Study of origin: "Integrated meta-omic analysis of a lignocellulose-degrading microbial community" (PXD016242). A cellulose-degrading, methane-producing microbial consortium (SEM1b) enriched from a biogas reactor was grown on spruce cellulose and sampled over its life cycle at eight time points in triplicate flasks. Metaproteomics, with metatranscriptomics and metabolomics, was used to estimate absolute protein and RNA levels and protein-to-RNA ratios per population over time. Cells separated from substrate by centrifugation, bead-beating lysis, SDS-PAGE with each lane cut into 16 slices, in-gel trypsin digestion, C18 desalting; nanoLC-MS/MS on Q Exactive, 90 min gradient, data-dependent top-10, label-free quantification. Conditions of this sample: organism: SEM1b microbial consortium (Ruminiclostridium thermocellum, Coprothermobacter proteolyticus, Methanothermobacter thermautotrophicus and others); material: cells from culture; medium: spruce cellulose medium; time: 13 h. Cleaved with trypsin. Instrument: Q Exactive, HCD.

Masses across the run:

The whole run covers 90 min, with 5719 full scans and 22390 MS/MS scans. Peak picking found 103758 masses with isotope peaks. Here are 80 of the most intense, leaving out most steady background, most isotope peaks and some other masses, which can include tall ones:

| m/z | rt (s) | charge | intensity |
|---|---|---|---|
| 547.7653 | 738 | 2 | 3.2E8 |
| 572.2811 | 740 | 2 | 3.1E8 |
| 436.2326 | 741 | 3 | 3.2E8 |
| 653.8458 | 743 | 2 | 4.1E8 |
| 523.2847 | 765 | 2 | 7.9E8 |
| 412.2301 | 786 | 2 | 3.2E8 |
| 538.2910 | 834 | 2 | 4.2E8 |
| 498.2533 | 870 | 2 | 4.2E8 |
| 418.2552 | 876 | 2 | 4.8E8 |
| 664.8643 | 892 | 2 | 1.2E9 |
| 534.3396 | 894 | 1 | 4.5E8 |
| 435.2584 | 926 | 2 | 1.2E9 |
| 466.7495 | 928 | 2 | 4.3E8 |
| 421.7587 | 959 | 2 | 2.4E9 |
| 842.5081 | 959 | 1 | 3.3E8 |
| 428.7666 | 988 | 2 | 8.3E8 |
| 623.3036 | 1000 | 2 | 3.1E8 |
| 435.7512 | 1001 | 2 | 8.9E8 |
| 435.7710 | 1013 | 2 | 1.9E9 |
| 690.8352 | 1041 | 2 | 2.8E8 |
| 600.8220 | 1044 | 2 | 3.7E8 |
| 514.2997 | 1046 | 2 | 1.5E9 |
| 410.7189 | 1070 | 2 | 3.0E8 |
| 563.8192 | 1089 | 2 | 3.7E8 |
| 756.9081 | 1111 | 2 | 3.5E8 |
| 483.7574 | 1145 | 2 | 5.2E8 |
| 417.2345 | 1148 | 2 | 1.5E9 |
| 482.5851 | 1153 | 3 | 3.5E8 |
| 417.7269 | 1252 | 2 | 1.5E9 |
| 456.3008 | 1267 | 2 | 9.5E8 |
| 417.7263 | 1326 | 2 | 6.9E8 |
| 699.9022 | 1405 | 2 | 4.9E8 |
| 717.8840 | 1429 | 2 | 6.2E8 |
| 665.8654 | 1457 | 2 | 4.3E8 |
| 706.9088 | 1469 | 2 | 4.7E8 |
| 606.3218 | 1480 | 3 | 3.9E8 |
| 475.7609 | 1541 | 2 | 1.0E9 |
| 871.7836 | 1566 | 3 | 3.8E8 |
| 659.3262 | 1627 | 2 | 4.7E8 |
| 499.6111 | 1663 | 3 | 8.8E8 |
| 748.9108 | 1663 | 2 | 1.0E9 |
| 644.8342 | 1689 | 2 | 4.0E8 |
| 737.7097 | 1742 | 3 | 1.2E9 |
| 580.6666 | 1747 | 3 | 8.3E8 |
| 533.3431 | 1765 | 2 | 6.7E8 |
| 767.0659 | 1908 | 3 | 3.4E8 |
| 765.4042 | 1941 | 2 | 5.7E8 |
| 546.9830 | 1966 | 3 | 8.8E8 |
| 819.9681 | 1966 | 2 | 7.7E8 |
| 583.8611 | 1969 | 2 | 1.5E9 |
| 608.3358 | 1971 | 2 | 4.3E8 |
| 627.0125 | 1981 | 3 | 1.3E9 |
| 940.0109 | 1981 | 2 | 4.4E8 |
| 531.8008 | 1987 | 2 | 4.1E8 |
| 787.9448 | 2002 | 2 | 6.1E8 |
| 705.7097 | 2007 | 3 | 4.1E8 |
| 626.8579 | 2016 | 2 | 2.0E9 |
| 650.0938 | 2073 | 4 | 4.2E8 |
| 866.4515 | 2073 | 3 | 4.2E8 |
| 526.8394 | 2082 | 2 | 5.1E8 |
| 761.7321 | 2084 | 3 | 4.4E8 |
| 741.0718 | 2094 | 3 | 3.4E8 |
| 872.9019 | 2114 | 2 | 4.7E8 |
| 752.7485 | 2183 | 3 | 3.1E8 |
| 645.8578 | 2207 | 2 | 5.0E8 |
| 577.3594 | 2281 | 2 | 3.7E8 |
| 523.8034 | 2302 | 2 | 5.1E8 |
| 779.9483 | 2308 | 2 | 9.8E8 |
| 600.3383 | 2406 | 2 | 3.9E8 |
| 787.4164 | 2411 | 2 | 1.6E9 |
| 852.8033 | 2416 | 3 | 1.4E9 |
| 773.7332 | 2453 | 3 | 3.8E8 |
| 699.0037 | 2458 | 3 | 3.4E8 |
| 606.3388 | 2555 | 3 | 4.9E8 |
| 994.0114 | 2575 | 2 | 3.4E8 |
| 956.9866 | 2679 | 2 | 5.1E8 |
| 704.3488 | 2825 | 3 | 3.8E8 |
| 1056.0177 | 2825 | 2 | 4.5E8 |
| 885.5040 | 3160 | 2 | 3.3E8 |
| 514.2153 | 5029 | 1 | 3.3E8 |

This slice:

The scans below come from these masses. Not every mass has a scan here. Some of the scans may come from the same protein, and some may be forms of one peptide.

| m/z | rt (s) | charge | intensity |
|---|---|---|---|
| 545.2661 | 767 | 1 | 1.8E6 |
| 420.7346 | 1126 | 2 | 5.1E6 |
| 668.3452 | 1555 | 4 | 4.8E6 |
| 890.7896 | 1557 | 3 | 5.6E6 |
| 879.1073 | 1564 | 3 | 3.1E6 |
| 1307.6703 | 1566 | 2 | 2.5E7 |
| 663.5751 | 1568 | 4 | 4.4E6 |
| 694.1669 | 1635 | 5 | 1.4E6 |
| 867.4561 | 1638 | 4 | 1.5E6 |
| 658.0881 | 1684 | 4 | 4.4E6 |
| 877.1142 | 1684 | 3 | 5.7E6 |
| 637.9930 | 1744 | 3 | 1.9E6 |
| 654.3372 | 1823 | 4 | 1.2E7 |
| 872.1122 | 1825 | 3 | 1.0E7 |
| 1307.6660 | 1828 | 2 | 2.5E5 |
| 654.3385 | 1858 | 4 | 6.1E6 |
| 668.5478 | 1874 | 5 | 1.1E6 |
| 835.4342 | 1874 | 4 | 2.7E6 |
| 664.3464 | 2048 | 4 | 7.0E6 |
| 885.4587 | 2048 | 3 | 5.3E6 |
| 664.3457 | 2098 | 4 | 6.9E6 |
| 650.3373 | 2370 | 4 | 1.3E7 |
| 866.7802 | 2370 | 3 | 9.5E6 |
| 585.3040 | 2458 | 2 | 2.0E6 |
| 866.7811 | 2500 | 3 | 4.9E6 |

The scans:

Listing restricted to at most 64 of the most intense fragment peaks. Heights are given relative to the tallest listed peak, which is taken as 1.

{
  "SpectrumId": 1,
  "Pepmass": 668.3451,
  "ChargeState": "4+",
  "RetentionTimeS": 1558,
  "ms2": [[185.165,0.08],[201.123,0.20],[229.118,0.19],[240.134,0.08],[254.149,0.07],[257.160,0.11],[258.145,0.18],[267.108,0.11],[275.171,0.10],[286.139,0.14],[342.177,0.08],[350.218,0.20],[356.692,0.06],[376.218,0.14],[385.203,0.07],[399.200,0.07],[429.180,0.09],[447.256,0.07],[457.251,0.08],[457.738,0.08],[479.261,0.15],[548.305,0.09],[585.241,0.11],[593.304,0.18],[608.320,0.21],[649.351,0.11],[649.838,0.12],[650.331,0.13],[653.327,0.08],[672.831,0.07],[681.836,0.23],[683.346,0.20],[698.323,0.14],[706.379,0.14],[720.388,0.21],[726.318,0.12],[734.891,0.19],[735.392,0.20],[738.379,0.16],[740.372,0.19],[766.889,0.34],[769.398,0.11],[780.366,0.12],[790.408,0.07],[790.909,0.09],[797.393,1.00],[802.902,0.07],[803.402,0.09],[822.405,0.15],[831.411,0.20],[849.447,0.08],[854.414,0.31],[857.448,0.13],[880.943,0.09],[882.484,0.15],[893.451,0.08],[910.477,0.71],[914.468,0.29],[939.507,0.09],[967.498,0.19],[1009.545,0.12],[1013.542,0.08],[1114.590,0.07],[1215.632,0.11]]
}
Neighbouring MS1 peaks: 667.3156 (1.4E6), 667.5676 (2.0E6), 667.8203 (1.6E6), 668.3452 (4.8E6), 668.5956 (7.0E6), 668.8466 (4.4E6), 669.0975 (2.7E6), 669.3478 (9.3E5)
Peak labels: 275.171 y2, 376.218 y3, 447.256 y4, 548.305 y5, 649.351 y6, 720.388 y7, 914.468 y8, 457.738 y8^2, 1013.542 y9, 1114.590 y10, 1215.632 y11, 608.320 y11^2, 681.836 y12^2, 738.379 y13^2, 766.889 y14^2, 831.411 y15^2, 880.943 y16^2, 350.218 b3, 479.261 b4, 240.134 b4^2, 593.304 b5, 740.372 b6, 797.393 b7, 399.200 b7^2, 910.477 b8, 1009.545 b9, 257.160 y2-H2O, 258.145 y2-NH3, 649.838 y12-CH4SO^2, 672.831 y12-H2O^2, 706.379 y13-CH4SO^2, 734.891 y14-CH4SO^2, 822.405 y15-H2O^2, 780.366 b7-NH3, 893.451 b8-NH3, 185.165 a2, 769.398 a7, 882.484 a8, 201.123 int(TV), 229.118 int(VE), 267.108 int(HE), 286.139 int(VEG), 735.392 y14-CH4SO^2 isotope
Peptide call: VIHENFGIVEGLM[Oxidation]TTVH[Carbamidomethyl]ATTATQK, strong

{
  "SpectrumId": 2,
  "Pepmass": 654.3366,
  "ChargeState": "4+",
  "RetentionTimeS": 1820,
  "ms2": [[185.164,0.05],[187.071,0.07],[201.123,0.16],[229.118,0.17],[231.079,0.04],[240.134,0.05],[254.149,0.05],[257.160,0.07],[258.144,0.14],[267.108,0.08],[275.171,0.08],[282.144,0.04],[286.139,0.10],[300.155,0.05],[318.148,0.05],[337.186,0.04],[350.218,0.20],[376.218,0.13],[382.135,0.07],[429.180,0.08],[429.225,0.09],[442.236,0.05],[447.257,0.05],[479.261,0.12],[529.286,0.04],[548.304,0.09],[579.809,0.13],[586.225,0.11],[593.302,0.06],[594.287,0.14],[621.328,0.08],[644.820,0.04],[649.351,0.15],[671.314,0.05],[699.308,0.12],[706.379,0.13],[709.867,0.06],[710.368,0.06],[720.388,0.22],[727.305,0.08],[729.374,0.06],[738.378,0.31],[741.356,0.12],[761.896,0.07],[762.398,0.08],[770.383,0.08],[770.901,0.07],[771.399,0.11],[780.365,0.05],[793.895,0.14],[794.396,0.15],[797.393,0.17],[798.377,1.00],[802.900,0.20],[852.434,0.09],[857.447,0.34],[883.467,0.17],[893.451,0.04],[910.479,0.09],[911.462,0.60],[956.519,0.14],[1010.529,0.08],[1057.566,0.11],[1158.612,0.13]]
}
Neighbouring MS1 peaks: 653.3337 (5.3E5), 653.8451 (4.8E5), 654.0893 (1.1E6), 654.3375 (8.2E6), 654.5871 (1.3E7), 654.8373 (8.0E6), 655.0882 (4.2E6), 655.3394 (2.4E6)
Relative to scan 1, this peptide measures about 56.03 Da lighter. Shared peaks include that scan's b4, b4^2, y2, y3, y4, y5, y6 and y7. Moved by the same mass: scan 1's b7 to 741.356 (b6 here).
Peak labels: 275.171 y2, 376.218 y3, 447.257 y4, 548.304 y5, 649.351 y6, 720.388 y7, 857.447 y8, 429.225 y8^2, 956.519 y9, 1057.566 y10, 529.286 y10^2, 1158.612 y11, 579.809 y11^2, 709.867 y13^2, 738.378 y14^2, 802.900 y15^2, 852.434 y16^2, 350.218 b3, 479.261 b4, 240.134 b4^2, 594.287 b5, 741.356 b6, 798.377 b7, 911.462 b8, 1010.529 b9, 257.160 y2-H2O, 258.144 y2-NH3, 706.379 y14-CH4SO^2, 729.374 y14-H2O^2, 770.901 y15-CH4SO^2, 793.895 y15-H2O^2, 780.365 b7-H2O, 893.451 b8-H2O, 770.383 b14-H2O^2, 185.164 a2, 883.467 a8, 187.071 int(EG), 201.123 int(TV), 229.118 int(VE), 267.108 int(HE), 282.144 int(EGL-H2O), 286.139 int(VEG), 300.155 int(EGL), 318.148 int(GLM[Oxidation]), 382.135 int(HEN[Deamidated]), 710.368 y13^2 isotope, 771.399 y15-CH4SO^2 isotope, 794.396 y15-H2O^2 isotope
Peptide call: VIHEN[Deamidated]FGIVEGLM[Oxidation]TTVHATTATQK, very strong

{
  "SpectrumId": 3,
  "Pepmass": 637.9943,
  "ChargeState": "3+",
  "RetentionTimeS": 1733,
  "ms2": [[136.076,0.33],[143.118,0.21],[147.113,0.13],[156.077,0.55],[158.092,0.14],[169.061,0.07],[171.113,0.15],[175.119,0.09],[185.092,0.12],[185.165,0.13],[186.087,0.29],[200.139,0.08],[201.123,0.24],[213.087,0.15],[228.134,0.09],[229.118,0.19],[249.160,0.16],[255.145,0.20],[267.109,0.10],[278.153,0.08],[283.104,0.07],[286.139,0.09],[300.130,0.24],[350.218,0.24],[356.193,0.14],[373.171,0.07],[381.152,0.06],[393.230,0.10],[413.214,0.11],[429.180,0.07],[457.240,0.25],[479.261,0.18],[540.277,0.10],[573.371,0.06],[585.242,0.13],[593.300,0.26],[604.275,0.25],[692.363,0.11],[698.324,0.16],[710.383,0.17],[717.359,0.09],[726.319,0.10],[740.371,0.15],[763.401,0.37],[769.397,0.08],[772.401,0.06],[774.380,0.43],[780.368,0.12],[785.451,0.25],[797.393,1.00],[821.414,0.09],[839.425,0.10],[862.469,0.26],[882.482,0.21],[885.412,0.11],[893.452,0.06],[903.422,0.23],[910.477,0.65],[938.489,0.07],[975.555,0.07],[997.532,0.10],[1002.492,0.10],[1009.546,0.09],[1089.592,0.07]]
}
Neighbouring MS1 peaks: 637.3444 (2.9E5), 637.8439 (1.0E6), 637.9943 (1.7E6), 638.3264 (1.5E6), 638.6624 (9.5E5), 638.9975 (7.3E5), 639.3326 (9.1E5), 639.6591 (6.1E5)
Compared with scan 1, this peptide measures about 758.39 Da lighter. Shared peaks include that scan's b3, b4, b5, b6, b7, b8 and b9. Moved by the same mass: that scan's y8 to 156.077 (y1 here), y9 to 255.145 (y2 here), y10 to 356.193 (y3 here), y11 to 457.240 (y4 here).
Peak labels: 156.077 y1, 255.145 y2, 356.193 y3, 457.240 y4, 604.275 y5, 717.359 y6, 774.380 y7, 903.422 y8, 1002.492 y9, 350.218 b3, 479.261 b4, 593.300 b5, 740.371 b6, 797.393 b7, 910.477 b8, 1009.546 b9, 540.277 y5-CH4SO, 710.383 y7-CH4SO, 839.425 y8-CH4SO, 885.412 y8-H2O, 938.489 y9-CH4SO, 780.368 b7-NH3, 893.452 b8-NH3, 185.165 a2, 769.397 a7, 882.482 a8, 143.118 int(GI-CO), 171.113 int(GI), 201.123 int(TV), 229.118 int(VE), 267.109 int(HE), 286.139 int(VEG), 381.152 int(HEN)
Peptide call: VIHENFGIVEGLM[Oxidation]TTVH, very strong

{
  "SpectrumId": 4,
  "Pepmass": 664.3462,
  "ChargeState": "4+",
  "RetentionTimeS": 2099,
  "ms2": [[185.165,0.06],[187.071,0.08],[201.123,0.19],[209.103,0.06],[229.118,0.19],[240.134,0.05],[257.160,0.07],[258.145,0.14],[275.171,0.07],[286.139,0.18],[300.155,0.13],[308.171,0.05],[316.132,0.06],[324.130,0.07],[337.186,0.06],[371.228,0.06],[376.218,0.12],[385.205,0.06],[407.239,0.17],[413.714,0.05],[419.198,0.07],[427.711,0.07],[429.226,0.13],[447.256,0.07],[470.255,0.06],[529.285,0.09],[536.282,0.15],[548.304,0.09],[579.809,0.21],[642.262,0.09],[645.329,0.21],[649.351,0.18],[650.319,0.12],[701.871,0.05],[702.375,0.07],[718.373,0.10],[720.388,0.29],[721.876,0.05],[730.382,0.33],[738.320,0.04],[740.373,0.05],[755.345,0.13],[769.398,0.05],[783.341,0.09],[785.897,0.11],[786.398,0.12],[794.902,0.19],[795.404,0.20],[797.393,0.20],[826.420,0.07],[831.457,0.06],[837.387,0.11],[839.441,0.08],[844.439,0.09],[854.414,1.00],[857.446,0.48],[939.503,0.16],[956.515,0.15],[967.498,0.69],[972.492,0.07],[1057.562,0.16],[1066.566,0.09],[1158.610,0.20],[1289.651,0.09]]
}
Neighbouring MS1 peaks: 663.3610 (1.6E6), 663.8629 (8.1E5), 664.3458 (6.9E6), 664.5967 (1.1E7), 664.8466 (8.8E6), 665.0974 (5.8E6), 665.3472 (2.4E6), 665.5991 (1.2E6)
Against scan 1, this peptide measures about 16.00 Da lighter. Shared peaks include scan 1's y2, y3, y4, y5, y6 and y7. Shifted by that mass, divided by the ion's charge: that scan's y13^2 to 730.382 (y14^2 here).
Peak labels: 275.171 y2, 376.218 y3, 447.256 y4, 548.304 y5, 649.351 y6, 720.388 y7, 857.446 y8, 429.226 y8^2, 956.515 y9, 1057.562 y10, 529.285 y10^2, 1158.610 y11, 579.809 y11^2, 1289.651 y12, 645.329 y12^2, 701.871 y13^2, 730.382 y14^2, 794.902 y15^2, 844.439 y16^2, 407.239 b3, 536.282 b4, 650.319 b5, 797.393 b6, 854.414 b7, 427.711 b7^2, 967.498 b8, 1066.566 b9, 257.160 y2-H2O, 258.145 y2-NH3, 702.375 y7-H2O, 839.441 y8-H2O, 785.897 y15-H2O^2, 837.387 b7-NH3, 419.198 b7-NH3^2, 740.373 b13-NH3^2, 185.165 a2, 769.398 a6, 826.420 a7, 939.503 a8, 187.071 int(EG), 201.123 int(TV), 209.103 int(HA), 229.118 int(VE), 286.139 int(VEG), 300.155 int(EGL), 308.171 int(IH[Carbamidomethyl]), 324.130 int(H[Carbamidomethyl]E), 786.398 y15-H2O^2 isotope, 795.404 y15^2 isotope
Peptide call: VIH[Carbamidomethyl]ENFGIVEGLMTTVHATTATQK, moderate

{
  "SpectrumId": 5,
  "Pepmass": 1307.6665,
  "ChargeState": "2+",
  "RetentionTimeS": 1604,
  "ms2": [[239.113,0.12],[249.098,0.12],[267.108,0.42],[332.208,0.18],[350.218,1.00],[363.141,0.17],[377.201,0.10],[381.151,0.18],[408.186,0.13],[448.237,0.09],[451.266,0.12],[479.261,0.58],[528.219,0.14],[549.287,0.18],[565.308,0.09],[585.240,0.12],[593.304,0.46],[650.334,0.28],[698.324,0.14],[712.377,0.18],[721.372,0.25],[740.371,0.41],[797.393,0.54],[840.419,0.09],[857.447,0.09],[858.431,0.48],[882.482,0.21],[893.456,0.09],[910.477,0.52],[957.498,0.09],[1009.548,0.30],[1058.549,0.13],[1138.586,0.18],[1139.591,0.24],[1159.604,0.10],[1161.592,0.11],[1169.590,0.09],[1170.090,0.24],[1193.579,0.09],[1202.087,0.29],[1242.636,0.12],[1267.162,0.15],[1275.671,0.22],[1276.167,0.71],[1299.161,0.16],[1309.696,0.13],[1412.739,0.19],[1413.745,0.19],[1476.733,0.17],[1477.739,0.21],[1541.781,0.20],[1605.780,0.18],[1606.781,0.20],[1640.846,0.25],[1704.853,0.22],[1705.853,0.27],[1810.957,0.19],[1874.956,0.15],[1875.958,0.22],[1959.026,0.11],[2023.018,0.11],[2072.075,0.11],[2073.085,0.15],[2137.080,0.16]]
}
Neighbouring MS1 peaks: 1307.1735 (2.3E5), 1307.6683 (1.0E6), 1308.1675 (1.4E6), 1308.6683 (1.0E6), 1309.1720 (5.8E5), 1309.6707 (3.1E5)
Relative to scan 1, the neutral mass is about 56.03 Da lighter. Recurring here: that scan's b3, b4, b5, b6, b7, b8 and b9. Moved by the same mass: scan 1's y8 to 858.431, y9 to 957.498, y10 to 1058.549, y11 to 1159.604.
Peak labels: 377.201 y3, 448.237 y4, 549.287 y5, 650.334 y6, 721.372 y7, 858.431 y8, 957.498 y9, 1058.549 y10, 1159.604 y11, 1476.733 y14, 1605.780 y15, 1704.853 y16, 1874.956 y18, 350.218 b3, 479.261 b4, 593.304 b5, 740.371 b6, 797.393 b7, 910.477 b8, 1009.548 b9, 1138.586 b10, 1170.090 b22^2, 840.419 y8-H2O, 1242.636 y12-CH4SO, 1412.739 y14-CH4SO, 1541.781 y15-CH4SO, 1640.846 y16-CH4SO, 1810.957 y18-CH4SO, 2072.075 y20-CH4SO, 332.208 b3-H2O, 893.456 b8-NH3, 451.266 a4, 565.308 a5, 712.377 a6, 882.482 a8, 239.113 int(HE-CO), 249.098 int(HE-H2O), 267.108 int(HE), 363.141 int(HEN-H2O), 381.151 int(HEN), 528.219 int(HENF), 1139.591 b10 isotope, 1413.745 y14-CH4SO isotope, 1477.739 y14 isotope, 1606.781 y15 isotope, 1705.853 y16 isotope, 1875.958 y18 isotope, 2073.085 y20-CH4SO isotope
Peptide call: VIHENFGIVEGLM[Oxidation]TTVHATTATQ[Deamidated]K, very strong

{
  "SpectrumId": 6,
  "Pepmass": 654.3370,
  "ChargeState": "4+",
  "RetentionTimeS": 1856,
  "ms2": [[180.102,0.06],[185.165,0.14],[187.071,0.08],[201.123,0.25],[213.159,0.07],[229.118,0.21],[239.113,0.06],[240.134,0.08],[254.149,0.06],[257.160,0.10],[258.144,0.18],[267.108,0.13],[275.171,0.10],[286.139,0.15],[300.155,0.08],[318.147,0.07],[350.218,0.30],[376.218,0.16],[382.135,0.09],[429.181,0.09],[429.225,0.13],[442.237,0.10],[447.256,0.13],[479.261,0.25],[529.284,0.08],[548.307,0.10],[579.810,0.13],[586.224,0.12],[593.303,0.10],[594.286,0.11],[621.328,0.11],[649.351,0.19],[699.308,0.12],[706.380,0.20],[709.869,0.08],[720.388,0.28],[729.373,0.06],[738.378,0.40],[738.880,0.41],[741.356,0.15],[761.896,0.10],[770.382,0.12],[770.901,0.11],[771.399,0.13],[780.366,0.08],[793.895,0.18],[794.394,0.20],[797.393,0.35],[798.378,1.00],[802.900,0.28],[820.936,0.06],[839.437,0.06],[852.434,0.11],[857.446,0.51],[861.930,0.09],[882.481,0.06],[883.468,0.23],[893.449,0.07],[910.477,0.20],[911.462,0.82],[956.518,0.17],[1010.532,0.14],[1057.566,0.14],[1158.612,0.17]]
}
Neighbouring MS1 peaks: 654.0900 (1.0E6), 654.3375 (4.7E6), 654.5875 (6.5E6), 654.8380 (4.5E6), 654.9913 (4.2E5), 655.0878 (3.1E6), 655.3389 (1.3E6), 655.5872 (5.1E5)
Same precursor as scan 2. Shared peaks include that scan's y10, y10^2, y11, y11^2, y13^2, y14^2, y15^2 and y16^2.
Peak labels: 275.171 y2, 376.218 y3, 447.256 y4, 548.307 y5, 649.351 y6, 720.388 y7, 857.446 y8, 429.225 y8^2, 956.518 y9, 1057.566 y10, 529.284 y10^2, 1158.612 y11, 579.810 y11^2, 709.869 y13^2, 738.378 y14^2, 802.900 y15^2, 852.434 y16^2, 213.159 b2, 350.218 b3, 479.261 b4, 240.134 b4^2, 594.286 b5, 741.356 b6, 798.378 b7, 911.462 b8, 1010.532 b9, 257.160 y2-H2O, 258.144 y2-NH3, 180.102 y3-NH3^2, 839.437 y8-H2O, 706.380 y14-CH4SO^2, 729.373 y14-H2O^2, 770.901 y15-CH4SO^2, 793.895 y15-H2O^2, 794.394 y15-NH3^2, 780.366 b7-H2O, 893.449 b8-H2O, 770.382 b14-H2O^2, 185.165 a2, 883.468 a8, 187.071 int(EG), 201.123 int(TV), 229.118 int(VE), 239.113 int(HE-CO), 267.108 int(HE), 286.139 int(VEG), 300.155 int(EGL), 318.147 int(GLM[Oxidation]), 382.135 int(HEN[Deamidated]), 738.880 y14^2 isotope, 771.399 y15-CH4SO^2 isotope
Peptide call: VIHEN[Deamidated]FGIVEGLM[Oxidation]TTVHATTATQK, strong

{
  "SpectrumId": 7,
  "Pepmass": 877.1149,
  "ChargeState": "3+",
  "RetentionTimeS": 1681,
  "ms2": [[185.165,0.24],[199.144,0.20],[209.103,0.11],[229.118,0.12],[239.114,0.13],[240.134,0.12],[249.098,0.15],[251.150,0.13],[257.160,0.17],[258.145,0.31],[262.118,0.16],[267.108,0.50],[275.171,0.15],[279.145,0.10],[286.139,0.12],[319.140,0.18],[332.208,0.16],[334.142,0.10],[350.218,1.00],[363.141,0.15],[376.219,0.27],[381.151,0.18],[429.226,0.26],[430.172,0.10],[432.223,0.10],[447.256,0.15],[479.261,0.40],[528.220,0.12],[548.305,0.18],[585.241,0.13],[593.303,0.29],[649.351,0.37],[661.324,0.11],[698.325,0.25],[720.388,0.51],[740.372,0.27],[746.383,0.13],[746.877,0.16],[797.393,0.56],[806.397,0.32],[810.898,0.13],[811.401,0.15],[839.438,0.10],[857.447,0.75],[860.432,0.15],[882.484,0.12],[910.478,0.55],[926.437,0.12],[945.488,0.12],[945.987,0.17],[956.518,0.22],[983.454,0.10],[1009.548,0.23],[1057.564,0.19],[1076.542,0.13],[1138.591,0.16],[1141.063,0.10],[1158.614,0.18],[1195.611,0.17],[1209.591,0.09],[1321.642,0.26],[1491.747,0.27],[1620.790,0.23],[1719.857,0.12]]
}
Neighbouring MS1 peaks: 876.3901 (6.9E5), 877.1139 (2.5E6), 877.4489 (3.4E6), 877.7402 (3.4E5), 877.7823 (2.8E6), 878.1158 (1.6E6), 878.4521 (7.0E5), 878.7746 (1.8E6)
Compared with scan 1, the neutral mass is about 41.03 Da lighter. Shared peaks include scan 1's b8, b9, y2, y3, y4, y5, y6 and y7. Moved by the same mass, divided by the ion's charge: scan 1's y12^2 to 661.324, y14^2 to 746.383, y15^2 to 810.898, y16^2 to 860.432.
Peak labels: 275.171 y2, 376.219 y3, 447.256 y4, 548.305 y5, 649.351 y6, 720.388 y7, 857.447 y8, 429.226 y8^2, 956.518 y9, 1057.564 y10, 1158.614 y11, 1321.642 y12, 661.324 y12^2, 1491.747 y14, 746.383 y14^2, 1620.790 y15, 810.898 y15^2, 1719.857 y16, 860.432 y16^2, 945.488 y18^2, 806.397 y22^3, 350.218 b3, 479.261 b4, 240.134 b4^2, 593.303 b5, 740.372 b6, 797.393 b7, 910.478 b8, 1009.548 b9, 1138.591 b10, 1195.611 b11, 257.160 y2-H2O, 258.145 y2-NH3, 839.438 y8-H2O, 332.208 b3-H2O, 185.165 a2, 882.484 a8, 209.103 int(HA), 229.118 int(VE), 239.114 int(HE-CO), 249.098 int(HE-H2O), 251.150 int(IH), 262.118 int(NF), 267.108 int(HE), 286.139 int(VEG), 319.140 int(NFG), 334.142 int(GLM[Dioxidation]), 363.141 int(HEN-H2O), 381.151 int(HEN), 432.223 int(NFGI), 528.220 int(HENF), 811.401 y15^2 isotope, 945.987 y18^2 isotope
Peptide call: VIHENFGIVEGLM[Dioxidation]TTVHATTATQK, strong

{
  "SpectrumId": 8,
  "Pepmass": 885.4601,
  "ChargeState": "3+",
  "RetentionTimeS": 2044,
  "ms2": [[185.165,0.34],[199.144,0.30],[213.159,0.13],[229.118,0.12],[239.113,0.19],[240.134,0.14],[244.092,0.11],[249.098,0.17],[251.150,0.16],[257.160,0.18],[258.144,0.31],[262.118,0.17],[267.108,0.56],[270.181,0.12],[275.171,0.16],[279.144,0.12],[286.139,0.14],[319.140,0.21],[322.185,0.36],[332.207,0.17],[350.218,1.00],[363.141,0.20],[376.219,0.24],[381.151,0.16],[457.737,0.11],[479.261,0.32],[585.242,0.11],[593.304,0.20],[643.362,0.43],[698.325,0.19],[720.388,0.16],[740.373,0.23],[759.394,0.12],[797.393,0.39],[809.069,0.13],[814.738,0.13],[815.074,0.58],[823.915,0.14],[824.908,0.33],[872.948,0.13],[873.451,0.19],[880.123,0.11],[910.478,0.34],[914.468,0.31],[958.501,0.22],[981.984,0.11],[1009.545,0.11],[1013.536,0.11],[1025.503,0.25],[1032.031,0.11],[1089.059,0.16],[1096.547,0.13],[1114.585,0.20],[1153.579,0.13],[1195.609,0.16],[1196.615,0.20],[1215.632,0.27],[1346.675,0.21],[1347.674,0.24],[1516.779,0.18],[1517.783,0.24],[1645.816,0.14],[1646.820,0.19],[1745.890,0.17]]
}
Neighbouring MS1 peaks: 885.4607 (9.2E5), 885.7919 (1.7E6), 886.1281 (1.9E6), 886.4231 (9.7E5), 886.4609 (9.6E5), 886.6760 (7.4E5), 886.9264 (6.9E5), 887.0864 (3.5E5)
Relative to scan 1, the neutral mass is about 15.99 Da lighter. Shared peaks include scan 1's y2, y3, y7, y8, y8^2, y9, y10 and y11. Moved by the same mass, divided by the ion's charge: that scan's y16^2 to 872.948.
Peak labels: 275.171 y2, 376.219 y3, 720.388 y7, 914.468 y8, 457.737 y8^2, 1013.536 y9, 1114.585 y10, 1215.632 y11, 1346.675 y12, 1516.779 y14, 1645.816 y15, 872.948 y16^2, 814.738 y22^3, 213.159 b2, 350.218 b3, 479.261 b4, 240.134 b4^2, 593.304 b5, 740.373 b6, 797.393 b7, 910.478 b8, 1009.545 b9, 1195.609 b11, 257.160 y2-H2O, 258.144 y2-NH3, 332.207 b3-H2O, 185.165 a2, 229.118 int(VE), 239.113 int(HE-CO), 244.092 int(EN), 249.098 int(HE-H2O), 251.150 int(IH), 262.118 int(NF), 267.108 int(HE), 270.181 int(GIV), 286.139 int(VEG), 319.140 int(NFG), 363.141 int(HEN-H2O), 381.151 int(HEN), 873.451 y16^2 isotope, 1196.615 b11 isotope, 1347.674 y12 isotope, 1517.783 y14 isotope, 1646.820 y15 isotope
Peptide call: VIHENFGIVEGLMTTVH[Carbamidomethyl]ATTATQK, strong

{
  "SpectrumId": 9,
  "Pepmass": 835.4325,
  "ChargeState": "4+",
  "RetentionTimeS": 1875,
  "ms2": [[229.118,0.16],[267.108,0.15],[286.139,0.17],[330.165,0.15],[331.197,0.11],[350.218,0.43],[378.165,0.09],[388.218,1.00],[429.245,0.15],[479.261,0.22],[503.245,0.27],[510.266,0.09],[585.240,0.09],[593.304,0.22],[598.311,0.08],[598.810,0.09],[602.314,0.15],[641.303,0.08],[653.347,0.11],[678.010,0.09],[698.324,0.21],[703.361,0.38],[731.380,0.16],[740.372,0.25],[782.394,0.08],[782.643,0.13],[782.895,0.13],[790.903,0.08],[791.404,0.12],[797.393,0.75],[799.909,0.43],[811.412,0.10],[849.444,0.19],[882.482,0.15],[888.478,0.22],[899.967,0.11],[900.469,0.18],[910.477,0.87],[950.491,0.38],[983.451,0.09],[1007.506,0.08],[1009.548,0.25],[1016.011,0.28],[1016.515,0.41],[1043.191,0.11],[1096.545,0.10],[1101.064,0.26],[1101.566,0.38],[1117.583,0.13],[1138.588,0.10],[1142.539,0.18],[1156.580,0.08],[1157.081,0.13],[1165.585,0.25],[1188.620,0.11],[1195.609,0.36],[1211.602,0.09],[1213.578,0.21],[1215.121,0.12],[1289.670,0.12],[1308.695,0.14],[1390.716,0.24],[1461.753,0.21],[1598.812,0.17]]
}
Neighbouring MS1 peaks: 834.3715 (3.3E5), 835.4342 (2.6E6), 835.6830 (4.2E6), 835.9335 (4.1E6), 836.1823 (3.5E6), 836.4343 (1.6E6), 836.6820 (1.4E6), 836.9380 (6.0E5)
Relative to scan 8, the neutral mass is about 684.34 Da heavier. Shared peaks include that scan's b3, b4, b5, b6, b7, b8, b9 and b11. Shifted by that mass, divided by the ion's charge: scan 8's y8 to 1598.812 (y15 here), y8^2 to 799.909 (y15^2 here), y16^2 to 1215.121 (y23^2 here).
Peak labels: 331.197 y3, 388.218 y4, 503.245 y5, 602.314 y6, 703.361 y7, 888.478 y8, 1117.583 y10, 1188.620 y11, 1289.670 y12, 1390.716 y13, 1461.753 y14, 731.380 y14^2, 1598.812 y15, 799.909 y15^2, 849.444 y16^2, 899.967 y17^2, 950.491 y18^2, 1016.011 y19^2, 1101.064 y21^2, 1165.585 y22^2, 1215.121 y23^2, 782.394 y29^4, 350.218 b3, 479.261 b4, 593.304 b5, 740.372 b6, 797.393 b7, 910.477 b8, 1009.548 b9, 1138.588 b10, 1195.609 b11, 598.311 b11^2, 1308.695 b12, 790.903 y15-H2O^2, 1007.506 y19-NH3^2, 1156.580 y22-H2O^2, 1157.081 y22-NH3^2, 1016.515 b19-H2O^2, 882.482 a8, 229.118 int(VE), 267.108 int(HE), 286.139 int(VEG), 598.810 b11^2 isotope, 782.643 y29^4 isotope, 782.895 y29^4 2nd isotope, 791.404 y15-H2O^2 isotope, 900.469 y17^2 isotope, 1101.566 y21^2 isotope
Peptide call: VIHENFGIVEGLMTTVHATTATQK[Carbamidomethyl]TVDGPSK, strong

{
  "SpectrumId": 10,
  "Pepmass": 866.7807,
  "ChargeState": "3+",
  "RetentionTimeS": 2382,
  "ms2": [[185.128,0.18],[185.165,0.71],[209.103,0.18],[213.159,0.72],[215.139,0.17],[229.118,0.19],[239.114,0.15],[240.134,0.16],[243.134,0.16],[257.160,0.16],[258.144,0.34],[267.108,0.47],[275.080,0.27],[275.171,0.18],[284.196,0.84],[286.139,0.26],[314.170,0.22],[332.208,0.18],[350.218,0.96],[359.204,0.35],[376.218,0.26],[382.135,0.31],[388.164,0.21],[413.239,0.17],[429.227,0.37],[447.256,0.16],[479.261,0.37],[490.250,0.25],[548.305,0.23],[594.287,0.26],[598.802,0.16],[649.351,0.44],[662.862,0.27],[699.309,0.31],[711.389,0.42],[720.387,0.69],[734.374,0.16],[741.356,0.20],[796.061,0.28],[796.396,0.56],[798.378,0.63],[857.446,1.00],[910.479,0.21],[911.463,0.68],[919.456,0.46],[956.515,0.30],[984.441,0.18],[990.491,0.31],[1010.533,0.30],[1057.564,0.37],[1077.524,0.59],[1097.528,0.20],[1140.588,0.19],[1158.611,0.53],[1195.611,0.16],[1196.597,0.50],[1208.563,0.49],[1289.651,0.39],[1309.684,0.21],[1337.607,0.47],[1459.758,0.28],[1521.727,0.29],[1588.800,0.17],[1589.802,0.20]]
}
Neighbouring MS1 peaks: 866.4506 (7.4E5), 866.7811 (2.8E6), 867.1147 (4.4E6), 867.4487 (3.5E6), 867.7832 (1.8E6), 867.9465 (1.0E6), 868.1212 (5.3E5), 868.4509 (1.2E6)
Against scan 2, this peptide measures about 16.00 Da lighter. The peaks in common include scan 2's y5, y6, y7, y8, y8^2, y9, y10 and y11.
Peak labels: 275.171 y2, 376.218 y3, 447.256 y4, 548.305 y5, 649.351 y6, 720.387 y7, 857.446 y8, 429.227 y8^2, 956.515 y9, 1057.564 y10, 1158.611 y11, 1289.651 y12, 1459.758 y14, 1588.800 y15, 796.061 y22^3, 213.159 b2, 350.218 b3, 479.261 b4, 240.134 b4^2, 594.287 b5, 741.356 b6, 798.378 b7, 911.463 b8, 1010.533 b9, 1196.597 b11, 598.802 b11^2, 1309.684 b12, 257.160 y2-H2O, 258.144 y2-NH3, 332.208 b3-H2O, 185.165 a2, 209.103 int(HA), 229.118 int(VE), 239.114 int(HE-CO), 267.108 int(HE), 286.139 int(VEG), 382.135 int(HEN[Deamidated]), 796.396 y22^3 isotope, 1589.802 y15 isotope
Peptide call: VIHEN[Deamidated]FGIVEGLMTTVHATTATQK, very strong

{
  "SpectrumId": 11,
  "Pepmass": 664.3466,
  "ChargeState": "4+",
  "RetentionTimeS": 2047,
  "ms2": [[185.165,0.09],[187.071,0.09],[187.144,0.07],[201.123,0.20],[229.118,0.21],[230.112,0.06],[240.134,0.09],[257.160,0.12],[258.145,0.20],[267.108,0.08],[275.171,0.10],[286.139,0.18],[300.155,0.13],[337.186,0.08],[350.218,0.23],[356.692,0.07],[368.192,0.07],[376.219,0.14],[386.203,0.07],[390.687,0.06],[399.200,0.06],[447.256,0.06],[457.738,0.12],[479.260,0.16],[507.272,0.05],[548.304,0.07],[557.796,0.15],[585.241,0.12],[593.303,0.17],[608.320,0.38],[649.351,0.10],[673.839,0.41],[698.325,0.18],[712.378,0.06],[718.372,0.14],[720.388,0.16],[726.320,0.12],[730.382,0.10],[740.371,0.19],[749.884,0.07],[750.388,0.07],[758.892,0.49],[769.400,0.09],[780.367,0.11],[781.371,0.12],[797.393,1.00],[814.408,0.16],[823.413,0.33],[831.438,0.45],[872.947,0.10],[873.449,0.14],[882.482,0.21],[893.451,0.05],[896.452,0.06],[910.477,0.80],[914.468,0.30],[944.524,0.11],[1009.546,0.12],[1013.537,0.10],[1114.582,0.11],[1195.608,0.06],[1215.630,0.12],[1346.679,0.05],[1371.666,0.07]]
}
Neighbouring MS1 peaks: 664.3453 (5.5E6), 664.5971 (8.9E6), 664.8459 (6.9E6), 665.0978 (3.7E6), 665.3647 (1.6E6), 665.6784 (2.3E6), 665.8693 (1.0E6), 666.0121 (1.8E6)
The same neutral mass as scan 8, in a different charge state and at about the same time. Shared peaks include that scan's y7, y8, y8^2, y9, y10, y11, y12 and y16^2.
Peak labels: 275.171 y2, 376.219 y3, 447.256 y4, 548.304 y5, 649.351 y6, 720.388 y7, 914.468 y8, 457.738 y8^2, 1013.537 y9, 507.272 y9^2, 1114.582 y10, 557.796 y10^2, 1215.630 y11, 608.320 y11^2, 1346.679 y12, 673.839 y12^2, 730.382 y13^2, 758.892 y14^2, 823.413 y15^2, 872.947 y16^2, 350.218 b3, 479.260 b4, 240.134 b4^2, 593.303 b5, 740.371 b6, 797.393 b7, 399.200 b7^2, 910.477 b8, 1009.546 b9, 1195.608 b11, 257.160 y2-H2O, 258.145 y2-NH3, 896.452 y8-H2O, 749.884 y14-H2O^2, 814.408 y15-H2O^2, 780.367 b7-NH3, 390.687 b7-NH3^2, 893.451 b8-NH3, 185.165 a2, 712.378 a6, 769.400 a7, 882.482 a8, 187.071 int(EG), 201.123 int(TV), 229.118 int(VE), 230.112 int(TQ), 267.108 int(HE), 286.139 int(VEG), 300.155 int(EGL), 750.388 y14-H2O^2 isotope, 873.449 y16^2 isotope
Peptide call: VIHENFGIVEGLMTTVH[Carbamidomethyl]ATTATQK, strong

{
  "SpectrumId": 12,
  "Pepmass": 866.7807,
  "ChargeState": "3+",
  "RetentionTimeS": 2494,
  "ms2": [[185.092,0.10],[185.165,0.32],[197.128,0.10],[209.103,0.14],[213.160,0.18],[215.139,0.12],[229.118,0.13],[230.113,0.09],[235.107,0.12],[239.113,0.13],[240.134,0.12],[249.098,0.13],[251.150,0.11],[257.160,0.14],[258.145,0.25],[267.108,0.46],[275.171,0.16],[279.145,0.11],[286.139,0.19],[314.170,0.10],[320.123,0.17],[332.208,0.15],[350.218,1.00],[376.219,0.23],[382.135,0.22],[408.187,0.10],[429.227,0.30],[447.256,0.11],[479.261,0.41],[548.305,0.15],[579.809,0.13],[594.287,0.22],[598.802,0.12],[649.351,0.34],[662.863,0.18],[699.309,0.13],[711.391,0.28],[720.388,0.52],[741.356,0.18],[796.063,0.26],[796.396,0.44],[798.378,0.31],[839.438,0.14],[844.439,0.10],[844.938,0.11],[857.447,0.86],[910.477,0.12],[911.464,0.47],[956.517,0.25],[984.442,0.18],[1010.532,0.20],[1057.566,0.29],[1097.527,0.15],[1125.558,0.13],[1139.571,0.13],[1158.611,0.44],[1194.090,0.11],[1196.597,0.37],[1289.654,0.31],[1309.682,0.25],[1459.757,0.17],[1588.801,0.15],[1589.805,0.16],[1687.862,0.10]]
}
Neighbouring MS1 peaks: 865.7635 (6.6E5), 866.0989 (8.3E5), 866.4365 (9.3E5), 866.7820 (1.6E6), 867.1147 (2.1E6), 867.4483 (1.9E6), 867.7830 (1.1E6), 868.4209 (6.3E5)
Same precursor as scan 10, but 2 min later. The peaks in common include scan 10's y8^2, y9, y10, y11, y12, y14, y15 and y22^3.
Peak labels: 275.171 y2, 376.219 y3, 447.256 y4, 548.305 y5, 649.351 y6, 720.388 y7, 857.447 y8, 429.227 y8^2, 956.517 y9, 1057.566 y10, 1158.611 y11, 579.809 y11^2, 1289.654 y12, 1459.757 y14, 1588.801 y15, 1687.862 y16, 844.439 y16^2, 796.063 y22^3, 213.160 b2, 350.218 b3, 479.261 b4, 240.134 b4^2, 594.287 b5, 741.356 b6, 798.378 b7, 911.464 b8, 1010.532 b9, 1139.571 b10, 1196.597 b11, 598.802 b11^2, 1309.682 b12, 257.160 y2-H2O, 258.145 y2-NH3, 839.438 y8-H2O, 332.208 b3-H2O, 185.165 a2, 209.103 int(HA), 229.118 int(VE), 230.113 int(TQ), 239.113 int(HE-CO), 249.098 int(HE-H2O), 251.150 int(IH), 267.108 int(HE), 286.139 int(VEG), 320.123 int(N[Deamidated]FG), 382.135 int(HEN[Deamidated]), 796.396 y22^3 isotope, 844.938 y16^2 isotope, 1589.805 y15 isotope
Peptide call: VIHEN[Deamidated]FGIVEGLMTTVHATTATQK, very strong

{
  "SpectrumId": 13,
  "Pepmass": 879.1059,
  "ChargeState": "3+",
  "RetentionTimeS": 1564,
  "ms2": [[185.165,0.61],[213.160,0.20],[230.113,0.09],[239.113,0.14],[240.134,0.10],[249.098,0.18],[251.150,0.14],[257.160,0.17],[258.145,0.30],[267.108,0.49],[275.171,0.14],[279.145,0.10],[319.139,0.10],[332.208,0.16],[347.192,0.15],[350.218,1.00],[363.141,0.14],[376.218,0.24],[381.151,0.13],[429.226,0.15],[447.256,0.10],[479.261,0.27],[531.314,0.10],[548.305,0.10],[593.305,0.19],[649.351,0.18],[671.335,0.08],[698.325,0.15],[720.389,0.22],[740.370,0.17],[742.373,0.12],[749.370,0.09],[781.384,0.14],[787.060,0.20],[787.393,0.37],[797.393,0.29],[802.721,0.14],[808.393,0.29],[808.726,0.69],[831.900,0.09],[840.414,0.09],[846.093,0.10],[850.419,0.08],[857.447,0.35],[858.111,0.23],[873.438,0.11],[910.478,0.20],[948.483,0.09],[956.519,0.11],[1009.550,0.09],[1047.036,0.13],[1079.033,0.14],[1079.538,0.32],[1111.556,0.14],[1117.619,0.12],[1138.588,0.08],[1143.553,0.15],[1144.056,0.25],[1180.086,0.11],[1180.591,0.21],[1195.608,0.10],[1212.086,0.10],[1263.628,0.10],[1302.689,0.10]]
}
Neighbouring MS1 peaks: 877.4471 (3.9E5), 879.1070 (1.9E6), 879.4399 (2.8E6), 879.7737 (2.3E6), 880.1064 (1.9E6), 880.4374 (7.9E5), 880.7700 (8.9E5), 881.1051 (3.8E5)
Peak labels: none
Peptide call: unknown

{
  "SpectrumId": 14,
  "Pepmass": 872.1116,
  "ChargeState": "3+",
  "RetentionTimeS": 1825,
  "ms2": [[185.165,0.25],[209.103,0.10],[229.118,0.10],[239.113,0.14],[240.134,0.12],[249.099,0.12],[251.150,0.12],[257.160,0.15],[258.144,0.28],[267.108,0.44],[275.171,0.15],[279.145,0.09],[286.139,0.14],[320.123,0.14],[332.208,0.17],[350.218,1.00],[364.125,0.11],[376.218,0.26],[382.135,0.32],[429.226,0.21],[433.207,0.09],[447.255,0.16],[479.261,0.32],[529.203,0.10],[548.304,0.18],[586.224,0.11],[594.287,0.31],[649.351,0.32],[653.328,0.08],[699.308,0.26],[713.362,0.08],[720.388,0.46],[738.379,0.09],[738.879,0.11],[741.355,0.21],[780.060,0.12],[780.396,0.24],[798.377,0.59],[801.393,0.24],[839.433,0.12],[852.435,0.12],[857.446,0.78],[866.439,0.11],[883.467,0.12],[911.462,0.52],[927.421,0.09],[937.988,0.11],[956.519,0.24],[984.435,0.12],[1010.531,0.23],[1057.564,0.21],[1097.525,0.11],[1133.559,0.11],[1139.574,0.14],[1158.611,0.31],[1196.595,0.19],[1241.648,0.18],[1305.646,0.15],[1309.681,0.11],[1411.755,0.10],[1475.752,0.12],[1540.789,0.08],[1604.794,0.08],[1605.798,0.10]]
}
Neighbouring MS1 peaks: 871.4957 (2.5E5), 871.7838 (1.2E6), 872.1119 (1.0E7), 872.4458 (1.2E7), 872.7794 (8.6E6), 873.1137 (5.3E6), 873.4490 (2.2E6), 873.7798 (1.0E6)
Same neutral mass as scan 2, at another charge and at about the same time. The peaks in common include that scan's y7, y8, y8^2, y9, y10, y11, y14^2 and y16^2.
Peak labels: 275.171 y2, 376.218 y3, 447.255 y4, 548.304 y5, 649.351 y6, 720.388 y7, 857.446 y8, 429.226 y8^2, 956.519 y9, 1057.564 y10, 1158.611 y11, 1305.646 y12, 653.328 y12^2, 1475.752 y14, 738.379 y14^2, 1604.794 y15, 852.435 y16^2, 801.393 y22^3, 350.218 b3, 479.261 b4, 240.134 b4^2, 594.287 b5, 741.355 b6, 798.377 b7, 911.462 b8, 1010.531 b9, 1139.574 b10, 1196.595 b11, 1309.681 b12, 257.160 y2-H2O, 258.144 y2-NH3, 839.433 y8-H2O, 1241.648 y12-CH4SO, 1411.755 y14-CH4SO, 1540.789 y15-CH4SO, 332.208 b3-H2O, 185.165 a2, 713.362 a6, 883.467 a8, 866.439 p-NH3^3, 209.103 int(HA), 229.118 int(VE), 239.113 int(HE-CO), 249.099 int(HE-H2O), 251.150 int(IH), 267.108 int(HE), 286.139 int(VEG), 320.123 int(N[Deamidated]FG), 364.125 int(HEN[Deamidated]-H2O), 382.135 int(HEN[Deamidated]), 433.207 int(N[Deamidated]FGI), 529.203 int(HEN[Deamidated]F), 738.879 y14^2 isotope, 1605.798 y15 isotope
Peptide call: VIHEN[Deamidated]FGIVEGLM[Oxidation]TTVHATTATQK, very strong

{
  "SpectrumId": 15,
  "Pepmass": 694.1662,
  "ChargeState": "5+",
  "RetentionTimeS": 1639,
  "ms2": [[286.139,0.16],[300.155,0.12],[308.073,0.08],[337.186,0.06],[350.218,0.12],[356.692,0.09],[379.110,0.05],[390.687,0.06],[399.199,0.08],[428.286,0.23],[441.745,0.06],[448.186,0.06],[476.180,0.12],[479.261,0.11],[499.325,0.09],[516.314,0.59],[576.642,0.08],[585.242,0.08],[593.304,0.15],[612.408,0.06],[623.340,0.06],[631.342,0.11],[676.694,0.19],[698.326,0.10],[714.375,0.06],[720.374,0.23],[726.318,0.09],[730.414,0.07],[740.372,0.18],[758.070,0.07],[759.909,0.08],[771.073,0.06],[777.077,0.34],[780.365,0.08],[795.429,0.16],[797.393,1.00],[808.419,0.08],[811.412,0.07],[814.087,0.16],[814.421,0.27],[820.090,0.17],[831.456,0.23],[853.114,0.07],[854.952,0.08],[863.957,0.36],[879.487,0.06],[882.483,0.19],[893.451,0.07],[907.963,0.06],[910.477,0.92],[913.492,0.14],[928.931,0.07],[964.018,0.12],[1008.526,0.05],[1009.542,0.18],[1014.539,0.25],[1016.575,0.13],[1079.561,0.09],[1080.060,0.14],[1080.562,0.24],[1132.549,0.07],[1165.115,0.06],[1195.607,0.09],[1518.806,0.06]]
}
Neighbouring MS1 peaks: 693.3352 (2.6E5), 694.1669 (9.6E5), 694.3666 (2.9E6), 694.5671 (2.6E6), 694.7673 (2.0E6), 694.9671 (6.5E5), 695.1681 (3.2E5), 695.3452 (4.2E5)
Against scan 9, the neutral mass is about 128.09 Da heavier. Recurring here: scan 9's b3, b4, b5, b6, b7, b8, b9 and b11. Moved by the same mass: that scan's y4 to 516.314 (y5 here), y5 to 631.342 (y6 here), y6 to 730.414 (y7 here), y7 to 831.456 (y8 here), y8 to 1016.575 (y9 here).
Peak labels: 516.314 y5, 631.342 y6, 730.414 y7, 831.456 y8, 1016.575 y9, 623.340 y11^2, 1518.806 y14, 759.909 y14^2, 795.429 y15^2, 863.957 y16^2, 913.492 y17^2, 964.018 y18^2, 1014.539 y19^2, 676.694 y19^3, 1080.060 y20^2, 758.070 y21^3, 1165.115 y22^2, 777.077 y22^3, 820.090 y23^3, 853.114 y24^3, 350.218 b3, 479.261 b4, 593.304 b5, 740.372 b6, 797.393 b7, 399.199 b7^2, 910.477 b8, 1009.542 b9, 1195.607 b11, 720.374 b13^2, 854.952 y16-H2O^2, 780.365 b7-NH3, 390.687 b7-NH3^2, 893.451 b8-NH3, 882.483 a8, 286.139 int(VEG), 300.155 int(EGL), 448.186 int(ENFG), 1080.562 y20^2 isotope
Peptide call: VIHENFGIVEGLMTTVHATTATQK[Carbamidomethyl]TVDGPSKK, strong

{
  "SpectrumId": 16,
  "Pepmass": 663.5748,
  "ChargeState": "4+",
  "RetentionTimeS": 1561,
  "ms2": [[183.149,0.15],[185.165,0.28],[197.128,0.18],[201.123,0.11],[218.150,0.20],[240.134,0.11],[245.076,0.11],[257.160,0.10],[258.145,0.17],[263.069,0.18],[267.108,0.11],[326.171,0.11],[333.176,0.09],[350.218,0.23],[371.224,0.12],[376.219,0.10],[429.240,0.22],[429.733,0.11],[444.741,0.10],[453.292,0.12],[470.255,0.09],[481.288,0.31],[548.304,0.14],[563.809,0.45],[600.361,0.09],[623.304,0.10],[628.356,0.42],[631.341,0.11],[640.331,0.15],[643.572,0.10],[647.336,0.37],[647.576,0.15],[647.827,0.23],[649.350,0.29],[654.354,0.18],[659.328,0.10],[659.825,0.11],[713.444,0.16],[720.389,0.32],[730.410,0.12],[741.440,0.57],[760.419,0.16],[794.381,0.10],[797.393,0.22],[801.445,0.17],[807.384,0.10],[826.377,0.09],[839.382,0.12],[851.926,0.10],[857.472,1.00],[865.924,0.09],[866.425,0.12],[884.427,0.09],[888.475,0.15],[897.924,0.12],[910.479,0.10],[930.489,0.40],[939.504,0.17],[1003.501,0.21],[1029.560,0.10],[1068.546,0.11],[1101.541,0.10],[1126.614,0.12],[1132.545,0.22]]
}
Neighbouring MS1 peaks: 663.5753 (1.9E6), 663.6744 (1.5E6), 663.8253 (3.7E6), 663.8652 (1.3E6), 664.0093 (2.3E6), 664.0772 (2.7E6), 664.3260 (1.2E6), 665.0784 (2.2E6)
Peak labels: 376.219 y3, 548.304 y5, 649.350 y6, 720.389 y7, 350.218 b3, 240.134 b4^2, 797.393 b7, 910.479 b8, 897.924 b16^2, 257.160 y2-H2O, 258.145 y2-NH3, 631.341 y6-H2O, 839.382 b15-H2O^2, 185.165 a2, 647.576 p-CH4SO^4, 884.427 p^3, 647.827 p-CH4SO^4 isotope
Peptide call: VIHENFGIVEGLM[Oxidation]TTVHATTATQK with a calcium ion in place of two protons (+37.947 Da); the site is not settled, weak

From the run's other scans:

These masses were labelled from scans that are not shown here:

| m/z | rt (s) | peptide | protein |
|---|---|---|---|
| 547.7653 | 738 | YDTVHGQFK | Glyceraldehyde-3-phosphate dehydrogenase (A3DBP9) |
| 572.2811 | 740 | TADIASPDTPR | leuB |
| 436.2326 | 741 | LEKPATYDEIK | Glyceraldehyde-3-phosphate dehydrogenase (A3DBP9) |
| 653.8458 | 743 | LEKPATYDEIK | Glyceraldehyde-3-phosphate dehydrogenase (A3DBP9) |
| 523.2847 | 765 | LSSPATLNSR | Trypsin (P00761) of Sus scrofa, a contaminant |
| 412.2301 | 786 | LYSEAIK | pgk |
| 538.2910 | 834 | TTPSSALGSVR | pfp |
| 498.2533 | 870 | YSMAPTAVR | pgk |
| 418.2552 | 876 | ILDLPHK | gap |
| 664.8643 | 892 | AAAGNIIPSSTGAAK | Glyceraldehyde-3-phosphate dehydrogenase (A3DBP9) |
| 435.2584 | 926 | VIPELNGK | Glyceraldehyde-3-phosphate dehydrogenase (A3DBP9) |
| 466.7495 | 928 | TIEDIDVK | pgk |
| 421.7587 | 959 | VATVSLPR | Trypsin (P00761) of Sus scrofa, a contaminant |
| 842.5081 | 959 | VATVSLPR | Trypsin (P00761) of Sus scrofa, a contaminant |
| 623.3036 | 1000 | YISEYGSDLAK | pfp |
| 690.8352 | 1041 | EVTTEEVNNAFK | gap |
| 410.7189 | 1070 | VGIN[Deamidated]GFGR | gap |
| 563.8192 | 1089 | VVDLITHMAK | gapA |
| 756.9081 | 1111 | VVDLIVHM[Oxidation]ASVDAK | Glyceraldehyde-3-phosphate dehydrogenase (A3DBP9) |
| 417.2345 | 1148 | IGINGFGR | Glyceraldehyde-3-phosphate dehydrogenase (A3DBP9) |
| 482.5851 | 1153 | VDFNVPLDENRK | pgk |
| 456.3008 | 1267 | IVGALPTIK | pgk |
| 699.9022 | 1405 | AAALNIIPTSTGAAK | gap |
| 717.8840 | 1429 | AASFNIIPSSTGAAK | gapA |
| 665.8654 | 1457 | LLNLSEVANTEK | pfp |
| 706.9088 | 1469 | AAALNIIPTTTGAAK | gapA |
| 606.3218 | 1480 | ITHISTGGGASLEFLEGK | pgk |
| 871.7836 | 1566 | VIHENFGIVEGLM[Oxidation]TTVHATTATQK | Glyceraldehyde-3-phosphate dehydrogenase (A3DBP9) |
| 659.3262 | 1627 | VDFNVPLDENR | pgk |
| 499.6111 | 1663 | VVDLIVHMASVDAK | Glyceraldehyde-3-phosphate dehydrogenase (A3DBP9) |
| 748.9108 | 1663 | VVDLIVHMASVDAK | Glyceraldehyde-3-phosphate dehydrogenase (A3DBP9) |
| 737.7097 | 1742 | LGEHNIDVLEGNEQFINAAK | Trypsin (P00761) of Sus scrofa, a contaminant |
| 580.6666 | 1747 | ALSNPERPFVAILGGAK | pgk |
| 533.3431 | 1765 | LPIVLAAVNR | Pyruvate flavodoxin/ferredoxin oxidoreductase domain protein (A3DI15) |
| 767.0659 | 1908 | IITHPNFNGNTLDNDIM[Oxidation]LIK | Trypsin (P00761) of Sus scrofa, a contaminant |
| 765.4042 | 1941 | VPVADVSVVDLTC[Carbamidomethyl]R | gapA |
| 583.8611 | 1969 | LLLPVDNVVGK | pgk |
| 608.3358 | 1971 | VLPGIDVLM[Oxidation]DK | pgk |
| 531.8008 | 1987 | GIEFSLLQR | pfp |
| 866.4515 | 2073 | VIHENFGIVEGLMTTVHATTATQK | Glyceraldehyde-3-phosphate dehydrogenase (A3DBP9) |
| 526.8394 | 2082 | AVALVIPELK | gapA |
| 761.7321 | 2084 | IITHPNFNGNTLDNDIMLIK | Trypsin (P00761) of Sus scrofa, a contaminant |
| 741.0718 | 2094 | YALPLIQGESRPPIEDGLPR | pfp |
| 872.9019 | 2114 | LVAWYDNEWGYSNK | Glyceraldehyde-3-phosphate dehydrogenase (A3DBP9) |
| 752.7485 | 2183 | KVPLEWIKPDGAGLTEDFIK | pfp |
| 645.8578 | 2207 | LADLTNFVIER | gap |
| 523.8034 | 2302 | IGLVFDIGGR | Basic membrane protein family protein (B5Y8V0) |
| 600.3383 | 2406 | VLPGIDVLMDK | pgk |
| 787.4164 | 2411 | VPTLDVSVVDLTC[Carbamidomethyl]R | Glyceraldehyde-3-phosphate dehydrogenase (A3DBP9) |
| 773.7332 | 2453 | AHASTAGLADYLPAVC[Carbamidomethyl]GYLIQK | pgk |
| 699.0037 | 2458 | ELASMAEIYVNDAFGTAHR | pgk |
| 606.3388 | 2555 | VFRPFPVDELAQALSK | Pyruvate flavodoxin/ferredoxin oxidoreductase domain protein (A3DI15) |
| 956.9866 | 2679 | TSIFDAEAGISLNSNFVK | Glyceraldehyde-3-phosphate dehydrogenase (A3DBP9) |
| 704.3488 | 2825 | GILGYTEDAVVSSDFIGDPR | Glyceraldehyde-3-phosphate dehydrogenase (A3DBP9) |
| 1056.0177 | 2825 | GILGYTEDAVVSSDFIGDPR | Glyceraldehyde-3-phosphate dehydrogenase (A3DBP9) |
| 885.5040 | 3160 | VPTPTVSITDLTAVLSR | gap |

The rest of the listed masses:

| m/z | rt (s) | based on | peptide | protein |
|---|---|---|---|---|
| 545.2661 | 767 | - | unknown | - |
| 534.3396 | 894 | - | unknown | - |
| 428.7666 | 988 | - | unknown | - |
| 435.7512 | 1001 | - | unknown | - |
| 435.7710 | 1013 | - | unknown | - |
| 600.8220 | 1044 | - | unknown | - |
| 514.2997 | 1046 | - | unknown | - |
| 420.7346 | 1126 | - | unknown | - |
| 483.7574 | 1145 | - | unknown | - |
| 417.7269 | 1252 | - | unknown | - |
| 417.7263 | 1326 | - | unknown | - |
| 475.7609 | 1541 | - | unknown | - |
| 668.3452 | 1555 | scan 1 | VIHENFGIVEGLM[Oxidation]TTVH[Carbamidomethyl]ATTATQK | Glyceraldehyde-3-phosphate dehydrogenase (A3DBP9) |
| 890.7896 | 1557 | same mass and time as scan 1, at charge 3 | VIHENFGIVEGLM[Oxidation]TTVH[Carbamidomethyl]ATTATQK | Glyceraldehyde-3-phosphate dehydrogenase (A3DBP9) |
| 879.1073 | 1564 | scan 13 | unknown | - |
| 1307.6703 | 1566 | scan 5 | VIHENFGIVEGLM[Oxidation]TTVHATTATQ[Deamidated]K | Glyceraldehyde-3-phosphate dehydrogenase (A3DBP9) |
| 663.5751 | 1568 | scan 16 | VIHENFGIVEGLM[Oxidation]TTVHATTATQK and a calcium ion in place of two protons (+37.947 Da), position not fixed by the fragments (only a guess) | Glyceraldehyde-3-phosphate dehydrogenase (A3DBP9), if the peptide is right |
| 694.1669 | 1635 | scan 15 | VIHENFGIVEGLMTTVHATTATQK[Carbamidomethyl]TVDGPSKK | Glyceraldehyde-3-phosphate dehydrogenase (A3DBP9) |
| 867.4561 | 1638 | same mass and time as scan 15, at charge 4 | VIHENFGIVEGLMTTVHATTATQK[Carbamidomethyl]TVDGPSKK | Glyceraldehyde-3-phosphate dehydrogenase (A3DBP9) |
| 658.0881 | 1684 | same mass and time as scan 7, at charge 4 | VIHENFGIVEGLM[Dioxidation]TTVHATTATQK | Glyceraldehyde-3-phosphate dehydrogenase (A3DBP9) |
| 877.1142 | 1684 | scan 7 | VIHENFGIVEGLM[Dioxidation]TTVHATTATQK | Glyceraldehyde-3-phosphate dehydrogenase (A3DBP9) |
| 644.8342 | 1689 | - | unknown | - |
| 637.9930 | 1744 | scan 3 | VIHENFGIVEGLM[Oxidation]TTVH | Glyceraldehyde-3-phosphate dehydrogenase (A3DBP9) |
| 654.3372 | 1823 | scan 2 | VIHEN[Deamidated]FGIVEGLM[Oxidation]TTVHATTATQK | Glyceraldehyde-3-phosphate dehydrogenase (A3DBP9) |
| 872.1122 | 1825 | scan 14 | VIHEN[Deamidated]FGIVEGLM[Oxidation]TTVHATTATQK | Glyceraldehyde-3-phosphate dehydrogenase (A3DBP9) |
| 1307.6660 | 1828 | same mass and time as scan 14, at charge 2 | VIHEN[Deamidated]FGIVEGLM[Oxidation]TTVHATTATQK | Glyceraldehyde-3-phosphate dehydrogenase (A3DBP9) |
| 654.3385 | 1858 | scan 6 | VIHEN[Deamidated]FGIVEGLM[Oxidation]TTVHATTATQK | Glyceraldehyde-3-phosphate dehydrogenase (A3DBP9) |
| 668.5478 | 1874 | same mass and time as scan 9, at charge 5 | VIHENFGIVEGLMTTVHATTATQK[Carbamidomethyl]TVDGPSK | Glyceraldehyde-3-phosphate dehydrogenase (A3DBP9) |
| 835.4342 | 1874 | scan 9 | VIHENFGIVEGLMTTVHATTATQK[Carbamidomethyl]TVDGPSK | Glyceraldehyde-3-phosphate dehydrogenase (A3DBP9) |
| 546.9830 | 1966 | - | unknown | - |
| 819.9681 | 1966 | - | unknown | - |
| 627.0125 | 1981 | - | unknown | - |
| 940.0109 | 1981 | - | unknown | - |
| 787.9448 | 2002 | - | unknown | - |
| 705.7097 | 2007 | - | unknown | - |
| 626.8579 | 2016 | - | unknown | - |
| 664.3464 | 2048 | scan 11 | VIHENFGIVEGLMTTVH[Carbamidomethyl]ATTATQK | Glyceraldehyde-3-phosphate dehydrogenase (A3DBP9) |
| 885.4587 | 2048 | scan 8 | VIHENFGIVEGLMTTVH[Carbamidomethyl]ATTATQK | Glyceraldehyde-3-phosphate dehydrogenase (A3DBP9) |
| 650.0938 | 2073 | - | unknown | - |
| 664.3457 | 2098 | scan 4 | VIH[Carbamidomethyl]ENFGIVEGLMTTVHATTATQK (uncertain) | Glyceraldehyde-3-phosphate dehydrogenase (A3DBP9), if the peptide is right |
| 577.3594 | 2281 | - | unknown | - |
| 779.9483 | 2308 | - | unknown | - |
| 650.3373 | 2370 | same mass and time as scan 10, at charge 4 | VIHEN[Deamidated]FGIVEGLMTTVHATTATQK | Glyceraldehyde-3-phosphate dehydrogenase (A3DBP9) |
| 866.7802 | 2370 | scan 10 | VIHEN[Deamidated]FGIVEGLMTTVHATTATQK | Glyceraldehyde-3-phosphate dehydrogenase (A3DBP9) |
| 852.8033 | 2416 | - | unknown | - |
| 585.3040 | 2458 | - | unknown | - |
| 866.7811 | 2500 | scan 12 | VIHEN[Deamidated]FGIVEGLMTTVHATTATQK | Glyceraldehyde-3-phosphate dehydrogenase (A3DBP9) |
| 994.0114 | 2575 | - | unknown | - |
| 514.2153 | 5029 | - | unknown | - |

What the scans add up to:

- Scans 1, 2, 3, 5, 6, 7, 8, 9, 10, 11, 12, 14 and 15: 4 peptides of Glyceraldehyde-3-phosphate dehydrogenase (Cthe_0137, A3DBP9, Acetivibrio thermocellus). These scans cover residues 162-193 of its 336 residues. Scans 4 and 16 may belong here too.